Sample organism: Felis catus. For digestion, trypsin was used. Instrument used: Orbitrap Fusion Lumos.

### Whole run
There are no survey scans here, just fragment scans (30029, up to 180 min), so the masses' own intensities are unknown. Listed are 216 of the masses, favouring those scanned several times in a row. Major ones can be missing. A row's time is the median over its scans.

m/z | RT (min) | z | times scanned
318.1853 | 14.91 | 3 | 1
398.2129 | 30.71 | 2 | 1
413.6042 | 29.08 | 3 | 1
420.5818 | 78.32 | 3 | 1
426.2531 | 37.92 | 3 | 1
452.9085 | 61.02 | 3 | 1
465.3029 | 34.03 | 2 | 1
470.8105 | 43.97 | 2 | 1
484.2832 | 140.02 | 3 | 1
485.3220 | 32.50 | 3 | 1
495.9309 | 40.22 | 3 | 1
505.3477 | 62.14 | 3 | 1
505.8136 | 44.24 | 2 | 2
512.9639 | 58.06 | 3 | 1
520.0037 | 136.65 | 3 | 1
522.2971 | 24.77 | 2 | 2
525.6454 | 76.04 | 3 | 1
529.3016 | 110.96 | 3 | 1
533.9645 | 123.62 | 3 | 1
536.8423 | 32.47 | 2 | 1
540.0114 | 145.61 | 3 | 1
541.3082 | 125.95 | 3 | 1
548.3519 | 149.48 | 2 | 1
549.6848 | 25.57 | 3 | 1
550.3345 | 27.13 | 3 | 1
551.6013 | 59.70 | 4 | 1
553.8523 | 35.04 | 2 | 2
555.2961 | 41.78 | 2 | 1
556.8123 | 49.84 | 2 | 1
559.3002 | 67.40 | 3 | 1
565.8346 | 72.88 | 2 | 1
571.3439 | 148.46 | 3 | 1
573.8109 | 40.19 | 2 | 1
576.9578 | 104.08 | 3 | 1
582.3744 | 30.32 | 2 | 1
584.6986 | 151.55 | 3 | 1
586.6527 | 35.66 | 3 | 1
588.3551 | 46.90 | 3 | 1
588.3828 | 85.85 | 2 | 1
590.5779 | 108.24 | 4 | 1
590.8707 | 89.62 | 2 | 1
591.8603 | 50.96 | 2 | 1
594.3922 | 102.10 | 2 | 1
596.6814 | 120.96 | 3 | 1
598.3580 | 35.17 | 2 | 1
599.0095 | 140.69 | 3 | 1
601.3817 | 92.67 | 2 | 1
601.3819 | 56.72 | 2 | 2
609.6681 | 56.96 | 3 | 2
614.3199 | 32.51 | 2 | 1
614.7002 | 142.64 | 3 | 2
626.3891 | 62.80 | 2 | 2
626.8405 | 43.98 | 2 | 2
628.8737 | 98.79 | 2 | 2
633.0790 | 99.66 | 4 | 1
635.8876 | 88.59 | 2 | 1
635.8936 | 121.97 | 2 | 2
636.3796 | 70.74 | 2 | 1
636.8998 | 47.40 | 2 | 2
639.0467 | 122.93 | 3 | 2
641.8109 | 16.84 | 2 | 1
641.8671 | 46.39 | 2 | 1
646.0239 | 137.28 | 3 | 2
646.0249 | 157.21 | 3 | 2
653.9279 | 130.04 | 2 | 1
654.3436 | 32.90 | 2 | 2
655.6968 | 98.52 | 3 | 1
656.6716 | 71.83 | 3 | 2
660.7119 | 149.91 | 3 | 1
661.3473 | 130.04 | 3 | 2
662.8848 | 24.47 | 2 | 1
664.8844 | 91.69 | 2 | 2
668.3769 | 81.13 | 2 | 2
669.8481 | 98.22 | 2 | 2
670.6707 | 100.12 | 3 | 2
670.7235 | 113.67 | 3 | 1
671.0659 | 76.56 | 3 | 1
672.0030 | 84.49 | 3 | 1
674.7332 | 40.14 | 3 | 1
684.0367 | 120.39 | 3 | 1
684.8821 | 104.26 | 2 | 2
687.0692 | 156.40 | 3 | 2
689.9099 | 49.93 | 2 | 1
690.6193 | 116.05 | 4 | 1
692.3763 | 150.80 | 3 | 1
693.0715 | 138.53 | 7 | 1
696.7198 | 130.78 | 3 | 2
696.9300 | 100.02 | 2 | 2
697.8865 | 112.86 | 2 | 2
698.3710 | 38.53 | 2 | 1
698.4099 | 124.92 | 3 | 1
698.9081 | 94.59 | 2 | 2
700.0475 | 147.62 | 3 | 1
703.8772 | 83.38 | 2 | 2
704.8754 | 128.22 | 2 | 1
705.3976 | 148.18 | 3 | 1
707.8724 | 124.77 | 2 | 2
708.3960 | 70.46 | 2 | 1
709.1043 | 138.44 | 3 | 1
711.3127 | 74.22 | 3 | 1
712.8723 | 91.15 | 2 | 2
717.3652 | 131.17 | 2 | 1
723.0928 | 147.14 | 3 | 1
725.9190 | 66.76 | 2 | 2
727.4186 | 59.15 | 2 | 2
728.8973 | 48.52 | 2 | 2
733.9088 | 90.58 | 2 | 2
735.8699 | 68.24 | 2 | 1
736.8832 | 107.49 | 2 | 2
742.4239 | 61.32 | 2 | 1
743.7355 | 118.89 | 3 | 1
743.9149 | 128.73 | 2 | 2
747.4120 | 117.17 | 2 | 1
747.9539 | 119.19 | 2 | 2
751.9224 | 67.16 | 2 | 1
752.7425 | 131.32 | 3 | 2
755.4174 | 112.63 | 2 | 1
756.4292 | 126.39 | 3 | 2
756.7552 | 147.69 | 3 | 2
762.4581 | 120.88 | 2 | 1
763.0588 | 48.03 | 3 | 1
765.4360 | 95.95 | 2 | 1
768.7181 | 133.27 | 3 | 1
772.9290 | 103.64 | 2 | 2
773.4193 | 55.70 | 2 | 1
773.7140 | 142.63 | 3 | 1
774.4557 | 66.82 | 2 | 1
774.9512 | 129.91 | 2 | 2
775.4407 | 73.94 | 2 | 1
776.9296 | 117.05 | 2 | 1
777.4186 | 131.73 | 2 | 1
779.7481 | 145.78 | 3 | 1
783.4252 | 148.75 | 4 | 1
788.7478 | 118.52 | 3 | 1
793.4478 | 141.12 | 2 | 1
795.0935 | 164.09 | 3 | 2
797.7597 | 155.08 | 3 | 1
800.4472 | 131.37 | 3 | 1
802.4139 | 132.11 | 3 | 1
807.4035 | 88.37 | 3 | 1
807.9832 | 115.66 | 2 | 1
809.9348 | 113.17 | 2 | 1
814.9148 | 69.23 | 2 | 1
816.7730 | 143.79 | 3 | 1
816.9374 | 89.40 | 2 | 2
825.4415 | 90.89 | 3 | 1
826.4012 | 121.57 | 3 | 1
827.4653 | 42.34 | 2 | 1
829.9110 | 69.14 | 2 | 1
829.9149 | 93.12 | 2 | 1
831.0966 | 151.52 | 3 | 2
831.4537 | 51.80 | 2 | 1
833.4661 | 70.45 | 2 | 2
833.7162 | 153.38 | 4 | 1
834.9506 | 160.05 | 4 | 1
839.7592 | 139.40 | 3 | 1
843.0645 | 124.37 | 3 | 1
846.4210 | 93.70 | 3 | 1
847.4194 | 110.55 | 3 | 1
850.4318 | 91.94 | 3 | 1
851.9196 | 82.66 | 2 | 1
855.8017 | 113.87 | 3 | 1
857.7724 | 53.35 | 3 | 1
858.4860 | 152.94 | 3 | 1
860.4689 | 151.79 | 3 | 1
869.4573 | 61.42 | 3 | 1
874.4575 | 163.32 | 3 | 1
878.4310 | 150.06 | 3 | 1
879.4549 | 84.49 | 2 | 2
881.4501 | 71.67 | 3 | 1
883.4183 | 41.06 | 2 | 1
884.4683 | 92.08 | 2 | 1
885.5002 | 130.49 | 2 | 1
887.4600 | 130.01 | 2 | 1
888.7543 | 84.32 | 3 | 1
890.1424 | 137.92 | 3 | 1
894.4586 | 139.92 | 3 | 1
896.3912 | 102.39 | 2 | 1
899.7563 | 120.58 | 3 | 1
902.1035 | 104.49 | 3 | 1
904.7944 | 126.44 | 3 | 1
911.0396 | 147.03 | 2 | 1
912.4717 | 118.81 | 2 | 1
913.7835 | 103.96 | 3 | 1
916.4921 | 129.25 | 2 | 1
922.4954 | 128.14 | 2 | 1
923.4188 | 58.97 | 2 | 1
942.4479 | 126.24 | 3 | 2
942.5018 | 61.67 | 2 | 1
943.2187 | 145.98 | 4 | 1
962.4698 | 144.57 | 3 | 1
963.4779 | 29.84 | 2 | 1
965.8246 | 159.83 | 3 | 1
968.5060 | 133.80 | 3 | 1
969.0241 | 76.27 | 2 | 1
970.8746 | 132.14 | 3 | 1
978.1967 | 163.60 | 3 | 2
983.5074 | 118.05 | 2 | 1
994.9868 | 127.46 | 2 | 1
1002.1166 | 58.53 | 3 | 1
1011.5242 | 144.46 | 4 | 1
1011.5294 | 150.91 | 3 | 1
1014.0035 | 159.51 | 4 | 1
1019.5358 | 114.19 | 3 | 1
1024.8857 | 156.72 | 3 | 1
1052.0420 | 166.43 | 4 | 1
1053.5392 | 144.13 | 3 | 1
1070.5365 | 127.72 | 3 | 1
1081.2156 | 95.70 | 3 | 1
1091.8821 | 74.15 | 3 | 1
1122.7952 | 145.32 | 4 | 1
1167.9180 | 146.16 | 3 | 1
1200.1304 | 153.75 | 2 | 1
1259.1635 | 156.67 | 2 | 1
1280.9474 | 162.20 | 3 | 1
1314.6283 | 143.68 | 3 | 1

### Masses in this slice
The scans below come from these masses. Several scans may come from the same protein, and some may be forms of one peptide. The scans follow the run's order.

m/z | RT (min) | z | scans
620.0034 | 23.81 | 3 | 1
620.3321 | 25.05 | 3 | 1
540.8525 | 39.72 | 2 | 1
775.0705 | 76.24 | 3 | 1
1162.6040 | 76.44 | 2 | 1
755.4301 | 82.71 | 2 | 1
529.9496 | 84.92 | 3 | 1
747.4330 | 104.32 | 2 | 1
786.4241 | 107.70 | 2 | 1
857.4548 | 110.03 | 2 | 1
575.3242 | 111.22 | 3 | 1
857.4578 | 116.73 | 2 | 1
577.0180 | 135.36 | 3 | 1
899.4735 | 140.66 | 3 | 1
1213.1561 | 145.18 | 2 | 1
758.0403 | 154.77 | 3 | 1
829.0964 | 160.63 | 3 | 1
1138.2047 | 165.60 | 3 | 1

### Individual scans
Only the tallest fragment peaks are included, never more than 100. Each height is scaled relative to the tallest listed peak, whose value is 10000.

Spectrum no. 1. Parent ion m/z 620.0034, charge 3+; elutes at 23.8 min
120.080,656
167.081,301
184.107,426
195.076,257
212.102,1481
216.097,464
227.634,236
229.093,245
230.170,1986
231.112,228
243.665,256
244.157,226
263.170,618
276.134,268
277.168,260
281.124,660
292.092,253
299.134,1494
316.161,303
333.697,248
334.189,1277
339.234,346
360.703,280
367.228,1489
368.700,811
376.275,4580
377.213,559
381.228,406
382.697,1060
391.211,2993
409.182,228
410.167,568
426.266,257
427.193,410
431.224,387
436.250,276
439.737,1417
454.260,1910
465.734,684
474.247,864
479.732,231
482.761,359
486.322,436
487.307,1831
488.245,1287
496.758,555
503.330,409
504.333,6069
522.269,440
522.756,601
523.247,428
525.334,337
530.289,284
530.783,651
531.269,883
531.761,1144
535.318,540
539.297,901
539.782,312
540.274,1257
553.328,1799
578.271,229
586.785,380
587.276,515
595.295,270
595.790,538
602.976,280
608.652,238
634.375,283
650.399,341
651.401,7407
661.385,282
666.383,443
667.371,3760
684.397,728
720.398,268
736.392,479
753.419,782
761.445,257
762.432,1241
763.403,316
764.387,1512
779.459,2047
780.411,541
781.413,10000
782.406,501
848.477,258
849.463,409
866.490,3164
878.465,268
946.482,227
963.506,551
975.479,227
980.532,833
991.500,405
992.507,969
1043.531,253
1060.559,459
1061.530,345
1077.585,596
Best hit: (+229.16)-HSVNNPNSQFQK(+229.16)
Probability correct: 99%
Identified fragments: 781.413 b5+, 651.401 y3+, 504.333 y2+, 376.275 y1+, 667.371 b4+, 866.490 y5+, 391.211 b5++, 779.459 y4+, 230.170 tag ion, 454.260 b2+, 487.307 y2-NH3+, 553.328 b3+, 764.387 b5-NH3+, 299.134 int PNS, 367.228 b1+, 212.102 int NP, 439.737 b6++, 488.245 b7-NH3++, 334.189 b4++, 540.274 b8++, 762.432 y4-NH3+, 531.761 b8-NH3++, 382.697 b5-NH3++, 992.507 b7+, 539.297 y7++, 531.269 b8-H2O++, 980.532 y6+, 753.419 a5+, 281.124 int PNS-H2O, 120.080 immonium F, 530.783 y7-NH3++, 1077.585 y7+, 496.758 b7++, 963.506 y6-NH3+, 535.318 b3-H2O+, 595.790 b9-NH3++, 216.097 int SQ, 1060.559 y7-NH3+, 486.322 y2-H2O+, 184.107 int NP-CO, 427.193 int PNSQ, 849.463 y5-NH3+, 431.224 b6-NH3++, 339.234 a1+, 1061.530 b8-H2O+, 525.334 a3+, 763.403 b5-H2O+, 530.289 y7-H2O++, 634.375 y3-NH3+, 436.250 b2-H2O+, 595.295 b9-H2O++, 276.134 int QF, 878.465 b6+, 277.168 b3++, 848.477 y5-H2O+, 426.266 a2+, 761.445 y4-H2O+, 229.093 int NN, 227.634 b2++, 975.479 b7-NH3+, 244.157 y2-NH3++

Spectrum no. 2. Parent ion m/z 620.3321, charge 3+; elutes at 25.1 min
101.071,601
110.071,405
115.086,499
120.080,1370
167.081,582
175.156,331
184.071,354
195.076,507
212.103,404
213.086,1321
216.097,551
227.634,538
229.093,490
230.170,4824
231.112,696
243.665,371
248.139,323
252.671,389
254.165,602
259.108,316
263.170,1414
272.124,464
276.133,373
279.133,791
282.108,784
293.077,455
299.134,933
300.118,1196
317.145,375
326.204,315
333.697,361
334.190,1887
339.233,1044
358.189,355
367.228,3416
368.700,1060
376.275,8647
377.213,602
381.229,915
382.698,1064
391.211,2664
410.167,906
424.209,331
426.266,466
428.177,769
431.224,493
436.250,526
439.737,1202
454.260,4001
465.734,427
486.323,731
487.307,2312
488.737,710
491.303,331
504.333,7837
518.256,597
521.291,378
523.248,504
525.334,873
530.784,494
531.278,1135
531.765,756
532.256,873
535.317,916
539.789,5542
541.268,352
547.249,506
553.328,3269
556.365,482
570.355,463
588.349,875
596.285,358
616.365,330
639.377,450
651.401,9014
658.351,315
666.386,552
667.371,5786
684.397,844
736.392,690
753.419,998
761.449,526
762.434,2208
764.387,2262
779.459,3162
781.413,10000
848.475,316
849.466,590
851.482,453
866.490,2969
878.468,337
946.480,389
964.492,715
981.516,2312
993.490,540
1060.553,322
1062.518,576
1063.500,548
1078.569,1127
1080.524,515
Relative to scan 1, this peptide measures about 0.99 Da heavier. The peaks in common include that scan's b5++, b6+, b6++, y1+, y2+, y3+, y4+ and y5+. Shifted by that mass, divided by the ion's charge: that scan's b7+ to 993.490, y6+ to 981.516, y7+ to 1078.569, y7++ to 539.789.
Best hit: (+229.16)-HSVNNPN(+0.98)SQFQK(+229.16)
Probability correct: 99%
Identified fragments: 781.413 b5+, 651.401 y3+, 376.275 y1+, 504.333 y2+, 667.371 b4+, 539.789 y7++, 230.170 tag ion, 454.260 b2+, 367.228 b1+, 553.328 b3+, 779.459 y4+, 866.490 y5+, 391.211 b5++, 487.307 y2-NH3+, 981.516 y6+, 764.387 b5-NH3+, 762.434 y4-NH3+, 334.190 b4++, 120.080 immonium F, 213.086 int PN(+0.98), 439.737 b6++, 300.118 int PN(+0.98)S, 531.278 y7-NH3++, 1078.569 y7+, 382.698 b5-NH3++, 339.233 a1+, 753.419 a5+, 535.317 b3-H2O+, 525.334 a3+, 532.256 b8-NH3++, 282.108 int PN(+0.98)S-H2O, 428.177 int PN(+0.98)SQ, 531.765 b8-H2O++, 486.323 y2-H2O+, 964.492 y6-NH3+, 488.737 b7-NH3++, 101.071 immonium Q, 849.466 y5-NH3+, 1062.518 b8-H2O+, 216.097 int SQ, 1063.500 b8-NH3+, 993.490 b7+, 227.634 b2++, 436.250 b2-H2O+, 761.449 y4-H2O+, 1080.524 b8+, 530.784 y7-H2O++, 431.224 b6-NH3++, 229.093 int NN, 426.266 a2+, 639.377 a4+, 110.071 immonium H, 212.103 int NP, 252.671 y2++, 276.133 int QF, 596.285 b9-NH3++, 878.468 b6+, 248.139 int QF-CO, 1060.553 y7-H2O+, 848.475 y5-H2O+, 326.204 y3++

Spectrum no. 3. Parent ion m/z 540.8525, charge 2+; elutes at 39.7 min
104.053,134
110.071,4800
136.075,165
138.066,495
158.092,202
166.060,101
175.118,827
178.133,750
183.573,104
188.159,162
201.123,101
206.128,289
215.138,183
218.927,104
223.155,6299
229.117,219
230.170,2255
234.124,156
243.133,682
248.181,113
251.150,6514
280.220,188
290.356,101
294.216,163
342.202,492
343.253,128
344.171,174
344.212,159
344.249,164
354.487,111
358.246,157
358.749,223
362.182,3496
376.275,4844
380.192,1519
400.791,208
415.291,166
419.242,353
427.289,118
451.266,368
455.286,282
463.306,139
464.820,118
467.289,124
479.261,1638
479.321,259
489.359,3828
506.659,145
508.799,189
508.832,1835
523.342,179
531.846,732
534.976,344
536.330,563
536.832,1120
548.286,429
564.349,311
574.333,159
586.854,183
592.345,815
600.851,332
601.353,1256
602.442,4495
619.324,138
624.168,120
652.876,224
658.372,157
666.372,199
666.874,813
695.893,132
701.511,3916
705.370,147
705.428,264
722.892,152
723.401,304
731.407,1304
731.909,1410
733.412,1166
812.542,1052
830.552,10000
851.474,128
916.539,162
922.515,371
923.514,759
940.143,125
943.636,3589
Best hit: HLEVLIK(+229.16)
Probability correct: 99%
Identified fragments: 830.552 y5+, 251.150 b2+, 223.155 a2+, 376.275 y1+, 110.071 immonium H, 602.442 y3+, 701.511 y4+, 489.359 y2+, 943.636 y6+, 362.182 b3-H2O+, 230.170 tag ion, 479.261 b4+, 380.192 b3+, 812.542 y5-H2O+, 592.345 b5+, 531.846 precursor-H2O++, 243.133 int LE, 342.202 int LEV, 451.266 a4+, 564.349 a5+, 455.286 int LEVL, 705.428 b6+, 229.117 int EV, 215.138 int LE-CO, 574.333 b5-H2O+, 344.212 b6-H2O++, 201.123 int EV-CO

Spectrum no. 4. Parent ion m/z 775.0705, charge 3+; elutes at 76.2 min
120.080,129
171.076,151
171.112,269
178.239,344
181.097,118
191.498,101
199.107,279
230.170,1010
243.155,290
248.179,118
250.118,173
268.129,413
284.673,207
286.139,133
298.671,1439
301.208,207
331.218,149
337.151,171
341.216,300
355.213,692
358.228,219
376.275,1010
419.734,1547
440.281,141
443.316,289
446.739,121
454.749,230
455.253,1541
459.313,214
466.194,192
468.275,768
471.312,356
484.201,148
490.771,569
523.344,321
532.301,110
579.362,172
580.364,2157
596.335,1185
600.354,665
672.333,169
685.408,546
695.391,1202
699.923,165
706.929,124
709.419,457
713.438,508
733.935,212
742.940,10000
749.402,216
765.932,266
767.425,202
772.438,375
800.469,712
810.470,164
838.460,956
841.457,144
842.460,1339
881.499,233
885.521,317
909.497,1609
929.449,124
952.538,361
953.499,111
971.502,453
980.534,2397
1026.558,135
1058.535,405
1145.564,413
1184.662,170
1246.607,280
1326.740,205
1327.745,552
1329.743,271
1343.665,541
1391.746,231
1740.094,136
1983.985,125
Best hit: (+229.16)-THQIEAAPTSSEFDGFK(+229.16)
Probability correct: 99%
Identified fragments: 980.534 b7+, 580.364 y3+, 909.497 b6+, 419.734 b5++, 455.253 b6++, 298.671 b3++, 842.460 y5+, 695.391 y4+, 596.335 b3+, 376.275 y1+, 230.170 tag ion, 838.460 b5+, 468.275 b2+, 355.213 b4++, 490.771 b7++, 1343.665 y10+, 709.419 b4+, 971.502 y6+, 1145.564 y8+, 268.129 int PTS-H2O, 1058.535 y7+, 952.538 a7+, 523.344 y2+, 1246.607 y9+, 199.107 int PT, 171.112 int PT-CO, 881.499 a6+, 672.333 y10++, 810.470 a5+, 331.218 b1+, 440.281 a2+, 286.139 int PTS, 120.080 immonium F, 446.739 b6-NH3++, 181.097 int PT-H2O, 953.499 y6-H2O+

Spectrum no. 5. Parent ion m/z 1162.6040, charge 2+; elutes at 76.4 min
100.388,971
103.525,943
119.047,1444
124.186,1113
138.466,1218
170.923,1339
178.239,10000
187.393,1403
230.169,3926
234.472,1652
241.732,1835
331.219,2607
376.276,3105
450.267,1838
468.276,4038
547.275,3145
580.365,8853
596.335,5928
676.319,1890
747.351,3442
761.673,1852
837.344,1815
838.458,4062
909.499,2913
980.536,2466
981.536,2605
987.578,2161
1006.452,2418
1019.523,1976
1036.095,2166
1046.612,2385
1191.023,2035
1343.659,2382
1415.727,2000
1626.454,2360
Best hit: (+229.16)-THQIEAAPTSSEFDGFK(+229.16) isolated at M+1
Probability correct: 99%
Identified fragments: 580.365 y3+, 596.335 b3+, 838.458 b5+, 468.276 b2+, 230.169 tag ion, 376.276 y1+, 909.499 b6+, 331.219 b1+, 981.536 b7+ isotope, 980.536 b7+, 1343.659 y10+, 450.267 b2-H2O+

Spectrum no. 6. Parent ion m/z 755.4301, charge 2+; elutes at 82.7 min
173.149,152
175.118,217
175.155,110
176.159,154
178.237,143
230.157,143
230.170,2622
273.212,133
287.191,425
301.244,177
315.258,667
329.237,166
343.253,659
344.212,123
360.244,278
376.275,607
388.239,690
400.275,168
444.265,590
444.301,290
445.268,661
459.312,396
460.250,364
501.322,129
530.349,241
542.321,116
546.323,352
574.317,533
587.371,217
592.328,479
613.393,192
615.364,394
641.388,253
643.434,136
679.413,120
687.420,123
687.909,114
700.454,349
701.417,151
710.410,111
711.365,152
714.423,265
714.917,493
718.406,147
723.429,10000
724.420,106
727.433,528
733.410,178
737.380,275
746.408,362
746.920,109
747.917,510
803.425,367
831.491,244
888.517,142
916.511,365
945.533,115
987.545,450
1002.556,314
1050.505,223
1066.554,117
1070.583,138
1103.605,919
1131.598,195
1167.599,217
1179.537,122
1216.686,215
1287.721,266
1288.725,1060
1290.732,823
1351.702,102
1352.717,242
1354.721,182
Best hit: (+229.16)-ITGNMGLAM(+15.99)K(+229.16)
Probability correct: 90%
Identified fragments: 723.429 precursor-CH4SO++, 230.170 tag ion, 1103.605 y9-CH4SO+, 315.258 a1+, 343.253 b1+, 376.275 y1+, 987.545 b8+, 459.312 y2-CH4SO+, 615.364 b4+, 803.425 b6+, 916.511 b7+, 746.408 b5+, 700.454 y5-CH4SO+, 1002.556 y8-CH4SO+, 444.301 b2+, 831.491 y6-CH4SO+, 530.349 y3-CH4SO+, 1167.599 y9+, 587.371 a4+, 718.406 a5+, 888.517 a7+, 1070.583 b9-CH4SO+, 643.434 y4-CH4SO+, 501.322 b3+, 1066.554 y8+, 945.533 y7-CH4SO+, 746.920 precursor-NH3++

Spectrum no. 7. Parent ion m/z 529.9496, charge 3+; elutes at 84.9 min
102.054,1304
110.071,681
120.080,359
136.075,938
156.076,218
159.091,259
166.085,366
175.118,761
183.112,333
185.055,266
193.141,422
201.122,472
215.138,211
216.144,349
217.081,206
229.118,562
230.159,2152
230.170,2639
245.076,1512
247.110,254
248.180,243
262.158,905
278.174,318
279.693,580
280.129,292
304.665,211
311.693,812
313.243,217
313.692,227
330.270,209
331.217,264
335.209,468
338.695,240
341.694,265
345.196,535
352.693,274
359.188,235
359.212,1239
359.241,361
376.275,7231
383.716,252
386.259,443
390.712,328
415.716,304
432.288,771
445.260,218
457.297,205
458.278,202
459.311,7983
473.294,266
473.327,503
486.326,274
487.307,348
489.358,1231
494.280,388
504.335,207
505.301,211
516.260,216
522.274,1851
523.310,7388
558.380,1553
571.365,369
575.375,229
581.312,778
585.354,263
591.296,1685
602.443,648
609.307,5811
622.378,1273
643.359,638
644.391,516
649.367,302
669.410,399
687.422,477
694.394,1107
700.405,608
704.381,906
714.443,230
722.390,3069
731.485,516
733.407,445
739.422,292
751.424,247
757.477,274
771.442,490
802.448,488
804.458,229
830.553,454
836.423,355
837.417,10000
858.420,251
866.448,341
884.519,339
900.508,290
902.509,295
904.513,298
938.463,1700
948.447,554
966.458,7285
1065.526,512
Best hit: (+229.16)-EYSLDEVM(+15.99)K(+229.16)
Probability correct: 99%
Identified fragments: 837.417 b5+, 459.311 y2-CH4SO+, 523.310 y2+, 966.458 b6+, 376.275 y1+, 609.307 b3+, 722.390 b4+, 230.170 tag ion, 230.159 y2-CH4SO++, 522.274 b2+, 938.463 a6+, 591.296 b3-H2O+, 558.380 y3-CH4SO+, 245.076 int DE, 102.054 immonium E, 622.378 y3+, 359.212 b1+, 694.394 a4+, 136.075 immonium Y, 704.381 b4-H2O+, 262.158 y2++, 311.693 y3++, 581.312 a3+, 279.693 y3-CH4SO++, 229.118 int LD, 948.447 b6-H2O+, 1065.526 b7+, 802.448 y5-CH4SO+, 687.422 y4-CH4SO+, 201.122 int SL, 733.407 y4-H2O+, 494.280 a2+, 866.448 y5+, 183.112 int SL-H2O, 331.217 a1+, 247.110 int VM(+15.99), 751.424 y4+, 505.301 y2-H2O+, 217.081 int DE-CO

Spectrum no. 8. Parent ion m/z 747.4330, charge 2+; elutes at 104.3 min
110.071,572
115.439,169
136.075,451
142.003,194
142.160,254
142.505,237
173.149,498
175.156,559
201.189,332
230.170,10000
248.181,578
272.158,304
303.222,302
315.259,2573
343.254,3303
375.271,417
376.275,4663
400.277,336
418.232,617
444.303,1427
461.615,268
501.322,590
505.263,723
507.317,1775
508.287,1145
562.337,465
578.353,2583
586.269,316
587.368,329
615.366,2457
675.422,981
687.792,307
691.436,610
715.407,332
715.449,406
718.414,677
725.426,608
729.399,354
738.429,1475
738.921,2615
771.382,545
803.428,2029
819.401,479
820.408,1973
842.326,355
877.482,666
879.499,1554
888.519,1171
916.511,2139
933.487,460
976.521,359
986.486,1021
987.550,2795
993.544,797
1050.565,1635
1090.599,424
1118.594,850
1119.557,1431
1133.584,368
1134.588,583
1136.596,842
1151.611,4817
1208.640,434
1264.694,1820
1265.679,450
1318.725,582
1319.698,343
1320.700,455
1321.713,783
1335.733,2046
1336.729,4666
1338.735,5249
Compared with scan 6, the neutral mass is about 15.99 Da lighter. Recurring here: scan 6's b1+, b2+, b3+, b4+, b6+, b7+, b8+ and y1+. Moved by the same mass: that scan's y8+ to 1050.565, y9+ to 1151.611.
Best hit: (+229.16)-ITGNMGLAMK(+229.16)
Probability correct: 99%
Identified fragments: 230.170 tag ion, 1151.611 y9+, 376.275 y1+, 343.254 b1+, 987.550 b8+, 738.921 precursor-NH3++, 578.353 y3+, 315.259 a1+, 615.366 b4+, 916.511 b7+, 803.428 b6+, 507.317 y2+, 1050.565 y8+, 879.499 y6+, 738.429 precursor-H2O++, 444.303 b2+, 888.519 a7+, 1118.594 b9+, 993.544 y7+, 691.436 y4+, 501.322 b3+, 1134.588 y9-NH3+, 1090.599 a9+, 976.521 y7-NH3+, 587.368 a4+
Probably co-isolated: (+229.16)-GMSISDLADK(+229.16) [z=2] - 418.232 b2+, 505.263 b3+, 562.337 y3+, 675.422 y4+, 820.408 b6+, 877.482 y6+, 933.487 b7+, 1119.557 b9+, 1208.640 y9+

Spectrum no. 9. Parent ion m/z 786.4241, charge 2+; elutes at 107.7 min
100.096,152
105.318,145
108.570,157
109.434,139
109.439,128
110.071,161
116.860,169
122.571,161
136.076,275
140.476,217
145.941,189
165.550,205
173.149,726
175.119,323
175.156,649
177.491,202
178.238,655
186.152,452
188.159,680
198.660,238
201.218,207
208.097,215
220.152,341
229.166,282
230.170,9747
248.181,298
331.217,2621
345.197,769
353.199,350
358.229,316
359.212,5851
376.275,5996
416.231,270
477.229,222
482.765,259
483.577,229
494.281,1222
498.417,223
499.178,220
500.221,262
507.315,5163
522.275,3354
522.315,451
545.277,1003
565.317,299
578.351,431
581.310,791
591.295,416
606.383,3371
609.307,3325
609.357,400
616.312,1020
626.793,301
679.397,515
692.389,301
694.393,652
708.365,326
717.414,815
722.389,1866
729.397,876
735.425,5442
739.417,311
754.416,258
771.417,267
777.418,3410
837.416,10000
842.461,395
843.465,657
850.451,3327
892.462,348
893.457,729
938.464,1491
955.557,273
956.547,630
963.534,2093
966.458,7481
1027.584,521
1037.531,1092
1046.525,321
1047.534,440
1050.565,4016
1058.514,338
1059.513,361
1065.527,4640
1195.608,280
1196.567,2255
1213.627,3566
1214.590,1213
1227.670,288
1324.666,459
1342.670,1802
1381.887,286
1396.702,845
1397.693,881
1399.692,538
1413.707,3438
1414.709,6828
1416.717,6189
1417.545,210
Compared with scan 7, the neutral mass is about 15.99 Da lighter. Recurring here: that scan's b1+, b2+, b3+, b4+, b5+, b6+, b7+ and y1+. Moved by the same mass: scan 7's y2+ to 507.315, y3+ to 606.383, y4+ to 735.425, y5+ to 850.451.
Best hit: (+229.16)-EYSLDEVMK(+229.16)
Probability correct: 99%
Identified fragments: 837.416 b5+, 230.170 tag ion, 966.458 b6+, 376.275 y1+, 359.212 b1+, 735.425 y4+, 507.315 y2+, 1065.527 b7+, 1050.565 y7+, 1213.627 y8+, 777.418 precursor-H2O++, 606.383 y3+, 522.275 b2+, 850.451 y5+, 609.307 b3+, 331.217 a1+, 1196.567 b8+, 963.534 y6+, 722.389 b4+, 938.464 a6+, 494.281 a2+, 1037.531 a7+, 717.414 y4-H2O+, 581.310 a3+, 694.393 a4+, 591.295 b3-H2O+, 136.076 immonium Y
Probably co-isolated: (+229.16)-DAEALYTAMK(+229.16) [z=2] - 416.231 b2+, 545.277 b3+, 578.351 y3+, 616.312 b4+, 679.397 y4+, 729.397 b5+, 842.461 y5+, 892.462 b6+

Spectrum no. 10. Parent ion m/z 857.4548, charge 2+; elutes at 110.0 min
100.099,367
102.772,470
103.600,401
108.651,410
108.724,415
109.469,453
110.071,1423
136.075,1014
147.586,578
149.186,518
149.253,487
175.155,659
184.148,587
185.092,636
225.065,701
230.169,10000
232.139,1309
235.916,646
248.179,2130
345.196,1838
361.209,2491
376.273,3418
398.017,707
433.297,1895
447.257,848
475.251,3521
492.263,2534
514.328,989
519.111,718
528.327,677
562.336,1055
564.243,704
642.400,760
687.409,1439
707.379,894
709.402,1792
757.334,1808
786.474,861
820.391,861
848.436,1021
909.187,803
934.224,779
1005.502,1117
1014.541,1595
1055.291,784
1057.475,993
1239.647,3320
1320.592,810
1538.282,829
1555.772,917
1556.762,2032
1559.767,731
Best hit: (+229.16)-MNPQSAFFQ(+0.98)GK(+229.16)
Probability correct: 99%
Identified fragments: 230.169 tag ion, 475.251 b2+, 376.273 y1+, 1239.647 y9+, 361.209 b1+, 433.297 y2+, 709.402 y4+, 1014.541 y7+, 1005.502 b7+, 562.336 y3+, 447.257 a2+

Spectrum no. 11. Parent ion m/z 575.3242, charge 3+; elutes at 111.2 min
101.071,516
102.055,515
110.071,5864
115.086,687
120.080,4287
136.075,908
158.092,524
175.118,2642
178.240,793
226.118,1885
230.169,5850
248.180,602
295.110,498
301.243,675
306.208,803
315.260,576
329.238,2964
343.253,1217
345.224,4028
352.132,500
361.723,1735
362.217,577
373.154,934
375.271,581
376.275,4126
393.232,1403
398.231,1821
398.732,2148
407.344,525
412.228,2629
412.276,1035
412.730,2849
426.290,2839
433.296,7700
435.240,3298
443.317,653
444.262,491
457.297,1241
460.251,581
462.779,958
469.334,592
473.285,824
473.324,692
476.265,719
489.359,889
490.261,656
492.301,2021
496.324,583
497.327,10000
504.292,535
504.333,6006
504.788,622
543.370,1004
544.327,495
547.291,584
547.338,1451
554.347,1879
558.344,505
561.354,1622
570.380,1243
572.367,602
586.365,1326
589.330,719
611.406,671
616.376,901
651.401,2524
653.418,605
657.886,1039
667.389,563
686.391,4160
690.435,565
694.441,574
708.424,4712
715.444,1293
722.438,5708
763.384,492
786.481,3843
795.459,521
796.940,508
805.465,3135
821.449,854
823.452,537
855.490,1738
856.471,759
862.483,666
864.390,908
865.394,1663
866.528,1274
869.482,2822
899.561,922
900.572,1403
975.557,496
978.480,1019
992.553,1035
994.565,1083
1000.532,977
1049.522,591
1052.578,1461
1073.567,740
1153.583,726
Best hit: (+229.16)-PVAPQM(+15.99)FGFAGK(+229.16)
Probability correct: 99%
Identified fragments: 497.327 b3+, 433.296 y2+, 504.333 y3+, 230.169 tag ion, 722.438 b5+, 708.424 y5+, 120.080 immonium F, 376.275 y1+, 426.290 b2+, 651.401 y4+, 855.490 y6+, 373.154 int PQM(+15.99), 1073.567 b8+, 862.483 precursor++, 469.334 a3+, 694.441 a5+, 101.071 immonium Q, 352.132 int M(+15.99)FG

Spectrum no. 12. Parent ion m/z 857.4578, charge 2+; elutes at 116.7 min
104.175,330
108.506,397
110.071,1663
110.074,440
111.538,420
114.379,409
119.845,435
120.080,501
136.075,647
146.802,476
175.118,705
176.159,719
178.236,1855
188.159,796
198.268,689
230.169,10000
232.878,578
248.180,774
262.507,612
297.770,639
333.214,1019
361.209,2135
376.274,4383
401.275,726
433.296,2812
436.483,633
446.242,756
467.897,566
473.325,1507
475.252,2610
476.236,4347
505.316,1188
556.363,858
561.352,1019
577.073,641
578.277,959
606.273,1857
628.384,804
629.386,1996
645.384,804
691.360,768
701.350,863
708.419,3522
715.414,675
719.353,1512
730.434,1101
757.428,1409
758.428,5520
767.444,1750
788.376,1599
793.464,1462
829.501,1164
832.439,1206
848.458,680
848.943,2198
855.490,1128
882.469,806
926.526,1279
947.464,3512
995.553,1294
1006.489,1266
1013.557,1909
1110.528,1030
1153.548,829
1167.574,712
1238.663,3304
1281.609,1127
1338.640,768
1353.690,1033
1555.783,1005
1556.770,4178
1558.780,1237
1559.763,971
The same precursor as scan 10, but 7 min later. A modification may sit on another residue here, which would move the fragments between the two sites. Shared peaks include that scan's b1+, y1+ and y2+.
Best hit: (+229.16)-MN(+0.98)PQSAFFQGK(+229.16)
Probability correct: 99%
Identified fragments: 230.169 tag ion, 376.274 y1+, 476.236 b2+, 708.419 y4+, 1238.663 y9+, 433.296 y2+, 848.943 precursor-NH3++, 361.209 b1+, 1013.557 y7+, 788.376 b5+, 995.553 y7-H2O+, 926.526 y6+, 1006.489 b7+, 855.490 y5+, 1281.609 b9+, 1353.690 y10+, 333.214 a1+, 561.352 y3+, 701.350 b4+, 1153.548 b8+, 1338.640 b10+, 848.458 precursor-H2O++, 120.080 immonium F

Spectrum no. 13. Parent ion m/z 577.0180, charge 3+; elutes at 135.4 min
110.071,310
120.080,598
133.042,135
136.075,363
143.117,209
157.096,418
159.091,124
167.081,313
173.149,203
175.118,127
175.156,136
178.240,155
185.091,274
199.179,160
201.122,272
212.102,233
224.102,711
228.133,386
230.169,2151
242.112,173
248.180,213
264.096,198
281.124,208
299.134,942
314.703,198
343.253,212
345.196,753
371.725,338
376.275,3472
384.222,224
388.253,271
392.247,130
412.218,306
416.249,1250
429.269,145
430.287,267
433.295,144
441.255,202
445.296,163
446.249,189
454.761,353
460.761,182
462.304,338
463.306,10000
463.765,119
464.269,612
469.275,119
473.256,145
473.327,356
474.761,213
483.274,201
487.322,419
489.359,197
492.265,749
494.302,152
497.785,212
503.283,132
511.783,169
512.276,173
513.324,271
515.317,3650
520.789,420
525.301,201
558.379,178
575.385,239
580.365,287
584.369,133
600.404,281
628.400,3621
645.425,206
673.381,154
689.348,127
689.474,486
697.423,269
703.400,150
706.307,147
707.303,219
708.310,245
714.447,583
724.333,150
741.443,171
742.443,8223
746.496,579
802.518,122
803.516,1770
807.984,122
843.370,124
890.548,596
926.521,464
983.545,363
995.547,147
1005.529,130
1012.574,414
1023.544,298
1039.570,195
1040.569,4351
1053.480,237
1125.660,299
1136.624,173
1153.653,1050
Best hit: (+229.16)-WVINPSGGLISK(+229.16)
Probability correct: 99%
Identified fragments: 463.306 y2+, 742.443 b4+, 1040.569 b8+, 515.317 b2+, 628.400 b3+, 376.275 y1+, 230.169 tag ion, 803.516 y6+, 416.249 b1+, 1153.653 b9+, 299.134 int NPS, 224.102 int PSG-H2O, 890.548 y7+, 714.447 a4+, 746.496 y5+, 689.474 y4+, 926.521 b6+, 487.322 a2+, 157.096 int PS-CO, 1012.574 a8+, 228.133 int IN, 983.545 b7+, 167.081 int PS-H2O, 412.218 int INPS, 1125.660 a9+, 1023.544 b8-NH3+, 600.404 a3+, 185.091 int PS, 201.122 int IS, 388.253 a1+, 212.102 int NP, 281.124 int NPS-H2O, 525.301 int PSGGLI, 558.379 y3-H2O+, 1136.624 b9-NH3+, 242.112 int PSG, 445.296 y2-H2O+, 494.302 y8++, 159.091 immonium W

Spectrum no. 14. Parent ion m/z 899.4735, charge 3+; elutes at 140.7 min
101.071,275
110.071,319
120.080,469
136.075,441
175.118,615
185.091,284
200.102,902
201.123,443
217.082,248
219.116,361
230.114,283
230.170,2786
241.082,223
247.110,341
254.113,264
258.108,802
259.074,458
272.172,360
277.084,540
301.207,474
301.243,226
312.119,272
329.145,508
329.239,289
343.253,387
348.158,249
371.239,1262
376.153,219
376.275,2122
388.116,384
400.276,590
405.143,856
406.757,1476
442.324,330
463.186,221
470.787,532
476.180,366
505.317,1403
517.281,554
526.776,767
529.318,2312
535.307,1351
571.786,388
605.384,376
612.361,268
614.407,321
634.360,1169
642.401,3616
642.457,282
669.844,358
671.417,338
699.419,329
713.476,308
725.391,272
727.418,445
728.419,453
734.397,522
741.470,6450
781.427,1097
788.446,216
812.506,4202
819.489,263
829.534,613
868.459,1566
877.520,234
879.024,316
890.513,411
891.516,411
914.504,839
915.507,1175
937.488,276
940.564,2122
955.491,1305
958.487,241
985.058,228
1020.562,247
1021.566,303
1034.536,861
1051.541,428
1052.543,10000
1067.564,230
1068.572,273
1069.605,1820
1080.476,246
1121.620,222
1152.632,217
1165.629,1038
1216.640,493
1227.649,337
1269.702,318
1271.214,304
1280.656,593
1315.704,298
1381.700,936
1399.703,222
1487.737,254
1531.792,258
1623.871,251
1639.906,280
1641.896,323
Best hit: (+229.16)-AVEIVAQEM(+15.99)VTDLPSSFEEK(+229.16)
Probability correct: 99%
Identified fragments: 1052.543 y7+, 741.470 b5+, 812.506 b6+, 642.401 b4+, 230.170 tag ion, 529.318 b3+, 376.275 y1+, 940.564 b7+, 1069.605 b8+, 868.459 y5+, 505.317 y2+, 955.491 y6+, 634.360 y3+, 781.427 y4+, 1165.629 y8+, 1381.700 y10+, 200.102 int AQ, 1034.536 y7-H2O+, 405.143 int QEM(+15.99), 258.108 int QE, 526.776 y7++, 1280.656 y9+, 400.276 b2+, 277.084 int EM(+15.99), 329.145 int AQE, 1216.640 b9+, 301.207 b1+, 120.080 immonium F, 259.074 int EM(+15.99)-H2O, 201.123 int VT, 476.180 int AQEM(+15.99), 219.116 int M(+15.99)V-CO, 247.110 int M(+15.99)V, 614.407 a4+, 713.476 a5+, 1315.704 b10+, 185.091 int PS, 230.114 int QE-CO, 937.488 y6-H2O+, 101.071 immonium Q, 1531.792 b12+, 348.158 int M(+15.99)VT, 217.082 int TD, 463.186 int M(+15.99)VTD, 376.153 int EM(+15.99)V

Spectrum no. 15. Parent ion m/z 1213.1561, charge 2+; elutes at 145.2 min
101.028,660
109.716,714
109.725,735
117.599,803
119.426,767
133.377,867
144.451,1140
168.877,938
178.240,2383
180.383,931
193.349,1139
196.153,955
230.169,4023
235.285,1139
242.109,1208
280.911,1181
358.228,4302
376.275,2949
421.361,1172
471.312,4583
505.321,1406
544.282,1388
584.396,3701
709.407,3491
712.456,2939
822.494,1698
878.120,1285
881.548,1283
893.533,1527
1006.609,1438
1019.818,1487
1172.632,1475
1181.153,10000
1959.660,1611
Best hit: (+229.16)-QLIQGGM(+15.99)ADC(+57.02)VLALGFEK(+229.16) isolated at M+1
Probability correct: 99%
Identified fragments: 471.312 b2+, 358.228 b1+, 230.169 tag ion, 584.396 b3+, 709.407 y4+, 376.275 y1+, 712.456 b4+, 822.494 y5+, 893.533 y6+, 1006.609 y7+, 505.321 y2+

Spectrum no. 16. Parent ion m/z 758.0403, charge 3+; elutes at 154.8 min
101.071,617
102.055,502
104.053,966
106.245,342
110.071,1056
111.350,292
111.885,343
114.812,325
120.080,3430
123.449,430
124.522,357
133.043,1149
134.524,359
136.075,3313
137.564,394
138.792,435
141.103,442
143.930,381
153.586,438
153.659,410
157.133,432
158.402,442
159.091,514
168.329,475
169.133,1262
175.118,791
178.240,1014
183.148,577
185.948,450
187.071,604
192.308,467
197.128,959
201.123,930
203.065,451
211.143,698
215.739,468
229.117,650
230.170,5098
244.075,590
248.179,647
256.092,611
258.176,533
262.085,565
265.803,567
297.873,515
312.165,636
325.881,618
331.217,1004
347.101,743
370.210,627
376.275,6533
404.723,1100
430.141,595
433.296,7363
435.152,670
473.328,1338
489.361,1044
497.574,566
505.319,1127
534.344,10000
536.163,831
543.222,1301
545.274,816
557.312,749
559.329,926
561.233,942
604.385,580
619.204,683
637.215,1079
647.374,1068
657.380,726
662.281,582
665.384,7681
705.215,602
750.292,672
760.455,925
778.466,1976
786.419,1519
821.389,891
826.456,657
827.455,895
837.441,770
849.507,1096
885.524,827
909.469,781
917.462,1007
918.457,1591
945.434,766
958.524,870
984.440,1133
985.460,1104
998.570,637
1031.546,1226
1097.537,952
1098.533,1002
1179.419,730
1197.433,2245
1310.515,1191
Best hit: ADC(+57.02)TITM(+15.99)ADSDLLALMTGK(+229.16)
Probability correct: 99%
Identified fragments: 534.344 y3+, 665.384 y4+, 433.296 y2+, 376.275 y1+, 230.170 tag ion, 1197.433 b11+, 778.466 y5+, 543.222 b5-H2O+, 1310.515 b12+, 133.043 immonium C(cam), 849.507 y6+, 647.374 y4-H2O+, 104.053 immonium M, 561.233 b5+, 201.123 int DL-CO, 760.455 y5-H2O+, 347.101 b3+, 1179.419 b11-H2O+, 435.152 int TM(+15.99)AD, 229.117 int DL, 187.071 b2+, 430.141 b4-H2O+, 244.075 int C(+57.02)T-H2O, 662.281 b6+, 262.085 int C(+57.02)T, 203.065 int DS

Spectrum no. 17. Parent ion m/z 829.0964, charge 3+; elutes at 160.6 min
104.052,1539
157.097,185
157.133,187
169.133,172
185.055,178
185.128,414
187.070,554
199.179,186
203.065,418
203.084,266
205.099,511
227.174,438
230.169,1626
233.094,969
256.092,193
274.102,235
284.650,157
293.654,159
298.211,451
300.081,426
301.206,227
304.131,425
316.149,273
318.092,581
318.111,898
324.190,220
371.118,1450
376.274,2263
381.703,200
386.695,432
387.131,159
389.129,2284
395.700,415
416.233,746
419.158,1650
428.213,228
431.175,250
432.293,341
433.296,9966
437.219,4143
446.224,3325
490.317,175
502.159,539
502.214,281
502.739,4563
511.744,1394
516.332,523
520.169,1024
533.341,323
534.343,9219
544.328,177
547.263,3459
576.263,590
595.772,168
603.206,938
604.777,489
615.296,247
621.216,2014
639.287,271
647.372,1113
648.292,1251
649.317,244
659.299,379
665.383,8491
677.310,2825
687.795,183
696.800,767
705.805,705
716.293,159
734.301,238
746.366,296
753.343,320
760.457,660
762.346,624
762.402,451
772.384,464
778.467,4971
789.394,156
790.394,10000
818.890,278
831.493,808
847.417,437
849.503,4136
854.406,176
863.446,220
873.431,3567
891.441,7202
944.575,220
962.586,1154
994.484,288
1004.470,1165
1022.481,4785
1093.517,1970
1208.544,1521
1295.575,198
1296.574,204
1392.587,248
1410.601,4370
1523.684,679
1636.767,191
Compared with scan 16, the neutral mass is about 213.17 Da heavier. Recurring here: that scan's y1+, y2+, y3+, y4+, y5+ and y6+. Moved by the same mass: scan 16's b11+ to 1410.601, b12+ to 1523.684.
Best hit: (+229.16)-ADC(+57.02)TITMADSDLLALMTGK(+229.16)
Probability correct: 99%
Identified fragments: 790.394 b5+, 433.296 y2+, 534.343 y3+, 665.383 y4+, 891.441 b6+, 778.467 y5+, 1022.481 b7+, 1410.601 b11+, 849.503 y6+, 873.431 b6-H2O+, 677.310 b4+, 389.129 int ADSD, 376.274 y1+, 1093.517 b8+, 419.158 int TMAD, 230.169 tag ion, 104.052 immonium M, 1208.544 b9+, 1004.470 b7-H2O+, 962.586 y7+, 647.372 y4-H2O+, 233.094 int TM, 318.111 int MAD, 831.493 y6-H2O+, 416.233 b2+, 1523.684 b12+, 760.457 y5-H2O+, 576.263 b3+, 318.092 int DSD, 187.070 int AD, 516.332 y3-H2O+, 205.099 int TM-CO, 772.384 b5-H2O+, 762.402 a5+, 298.211 int LLA, 227.174 int LL, 300.081 int DSD-H2O, 304.131 int TMA, 203.065 int DS, 185.128 int LA, 659.299 b4-H2O+, 994.484 a7+, 316.149 int SDL, 203.084 int MA, 431.175 int DSDL, 1392.587 b11-H2O+, 649.317 a4+, 274.102 int ADS, 301.206 b1+, 863.446 a6+, 324.190 y4-H2O++, 944.575 y7-H2O+, 1296.574 b10+ isotope, 1295.575 b10+, 256.092 int ADS-H2O, 1636.767 b13+, 157.133 int LA-CO, 199.179 int LL-CO, 185.055 int DS-H2O

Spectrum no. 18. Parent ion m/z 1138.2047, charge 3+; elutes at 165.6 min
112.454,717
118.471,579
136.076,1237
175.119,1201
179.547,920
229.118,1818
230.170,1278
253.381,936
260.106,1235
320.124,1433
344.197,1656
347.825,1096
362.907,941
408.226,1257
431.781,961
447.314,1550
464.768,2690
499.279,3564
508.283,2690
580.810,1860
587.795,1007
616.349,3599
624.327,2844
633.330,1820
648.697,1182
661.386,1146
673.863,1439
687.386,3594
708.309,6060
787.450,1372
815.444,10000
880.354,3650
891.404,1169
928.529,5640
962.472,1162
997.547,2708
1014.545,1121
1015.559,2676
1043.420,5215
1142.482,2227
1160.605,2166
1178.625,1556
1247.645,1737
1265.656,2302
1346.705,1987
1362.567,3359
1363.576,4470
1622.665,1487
Best hit: (+229.16)-ALSDAQISYSVVEQAC(+57.02)VGYVYGDSTC(+57.02)GQR
Probability correct: 90%
Identified fragments: 815.444 b6+, 708.309 y6+, 928.529 b7+, 1043.420 y9+, 1363.576 y12+ isotope, 880.354 y8+, 616.349 b4+, 687.386 b5+, 1362.567 y12+, 997.547 b8-H2O+, 1015.559 b8+, 1265.656 b10+, 1142.482 y10+, 1160.605 b9-H2O+, 1346.705 b11-H2O+, 229.118 int VE, 1247.645 b10-H2O+, 1178.625 b9+, 787.450 a6+, 230.170 tag ion, 136.076 immonium Y, 260.106 int C(+57.02)V, 175.119 y1+

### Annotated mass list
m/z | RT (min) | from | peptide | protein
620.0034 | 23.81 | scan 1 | (+229.16)-HSVNNPNSQFQK(+229.16) | SCP2
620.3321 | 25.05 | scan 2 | (+229.16)-HSVNNPN(+0.98)SQFQK(+229.16) | SCP2
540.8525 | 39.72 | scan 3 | HLEVLIK(+229.16) | SCP2
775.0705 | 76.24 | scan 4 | (+229.16)-THQIEAAPTSSEFDGFK(+229.16) | SCP2
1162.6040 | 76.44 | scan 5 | (+229.16)-THQIEAAPTSSEFDGFK(+229.16) isolated at M+1 | SCP2
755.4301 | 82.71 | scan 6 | (+229.16)-ITGNMGLAM(+15.99)K(+229.16) | SCP2
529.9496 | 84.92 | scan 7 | (+229.16)-EYSLDEVM(+15.99)K(+229.16) | SCP2
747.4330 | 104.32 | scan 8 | (+229.16)-ITGNMGLAMK(+229.16) | SCP2
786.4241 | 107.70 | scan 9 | (+229.16)-EYSLDEVMK(+229.16) | SCP2
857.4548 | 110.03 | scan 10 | (+229.16)-MNPQSAFFQ(+0.98)GK(+229.16) | SCP2
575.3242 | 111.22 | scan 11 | (+229.16)-PVAPQM(+15.99)FGFAGK(+229.16) | SCP2
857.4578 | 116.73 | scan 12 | (+229.16)-MN(+0.98)PQSAFFQGK(+229.16) | SCP2
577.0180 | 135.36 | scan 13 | (+229.16)-WVINPSGGLISK(+229.16) | SCP2
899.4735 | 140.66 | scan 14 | (+229.16)-AVEIVAQEM(+15.99)VTDLPSSFEEK(+229.16) | SCP2
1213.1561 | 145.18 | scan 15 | (+229.16)-QLIQGGM(+15.99)ADC(+57.02)VLALGFEK(+229.16) isolated at M+1 | SCP2
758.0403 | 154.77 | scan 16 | ADC(+57.02)TITM(+15.99)ADSDLLALMTGK(+229.16) | SCP2
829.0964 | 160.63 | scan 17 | (+229.16)-ADC(+57.02)TITMADSDLLALMTGK(+229.16) | SCP2
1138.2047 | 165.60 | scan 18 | (+229.16)-ALSDAQISYSVVEQAC(+57.02)VGYVYGDSTC(+57.02)GQR | SCP2

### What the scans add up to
- Scans 1, 2, 3, 4, 5, 6, 7, 8, 9, 10, 11, 12, 13, 14, 15, 16, 17 and 18: 12 peptides of Sterol carrier protein 2 (SCP2, A0ABI7ZBT2). These scans cover residues 60-88, 120-137, 161-167, 175-186, 209-229, 269-288, 360-371, 431-447, 508-537 and 540-549 of its 562 residues.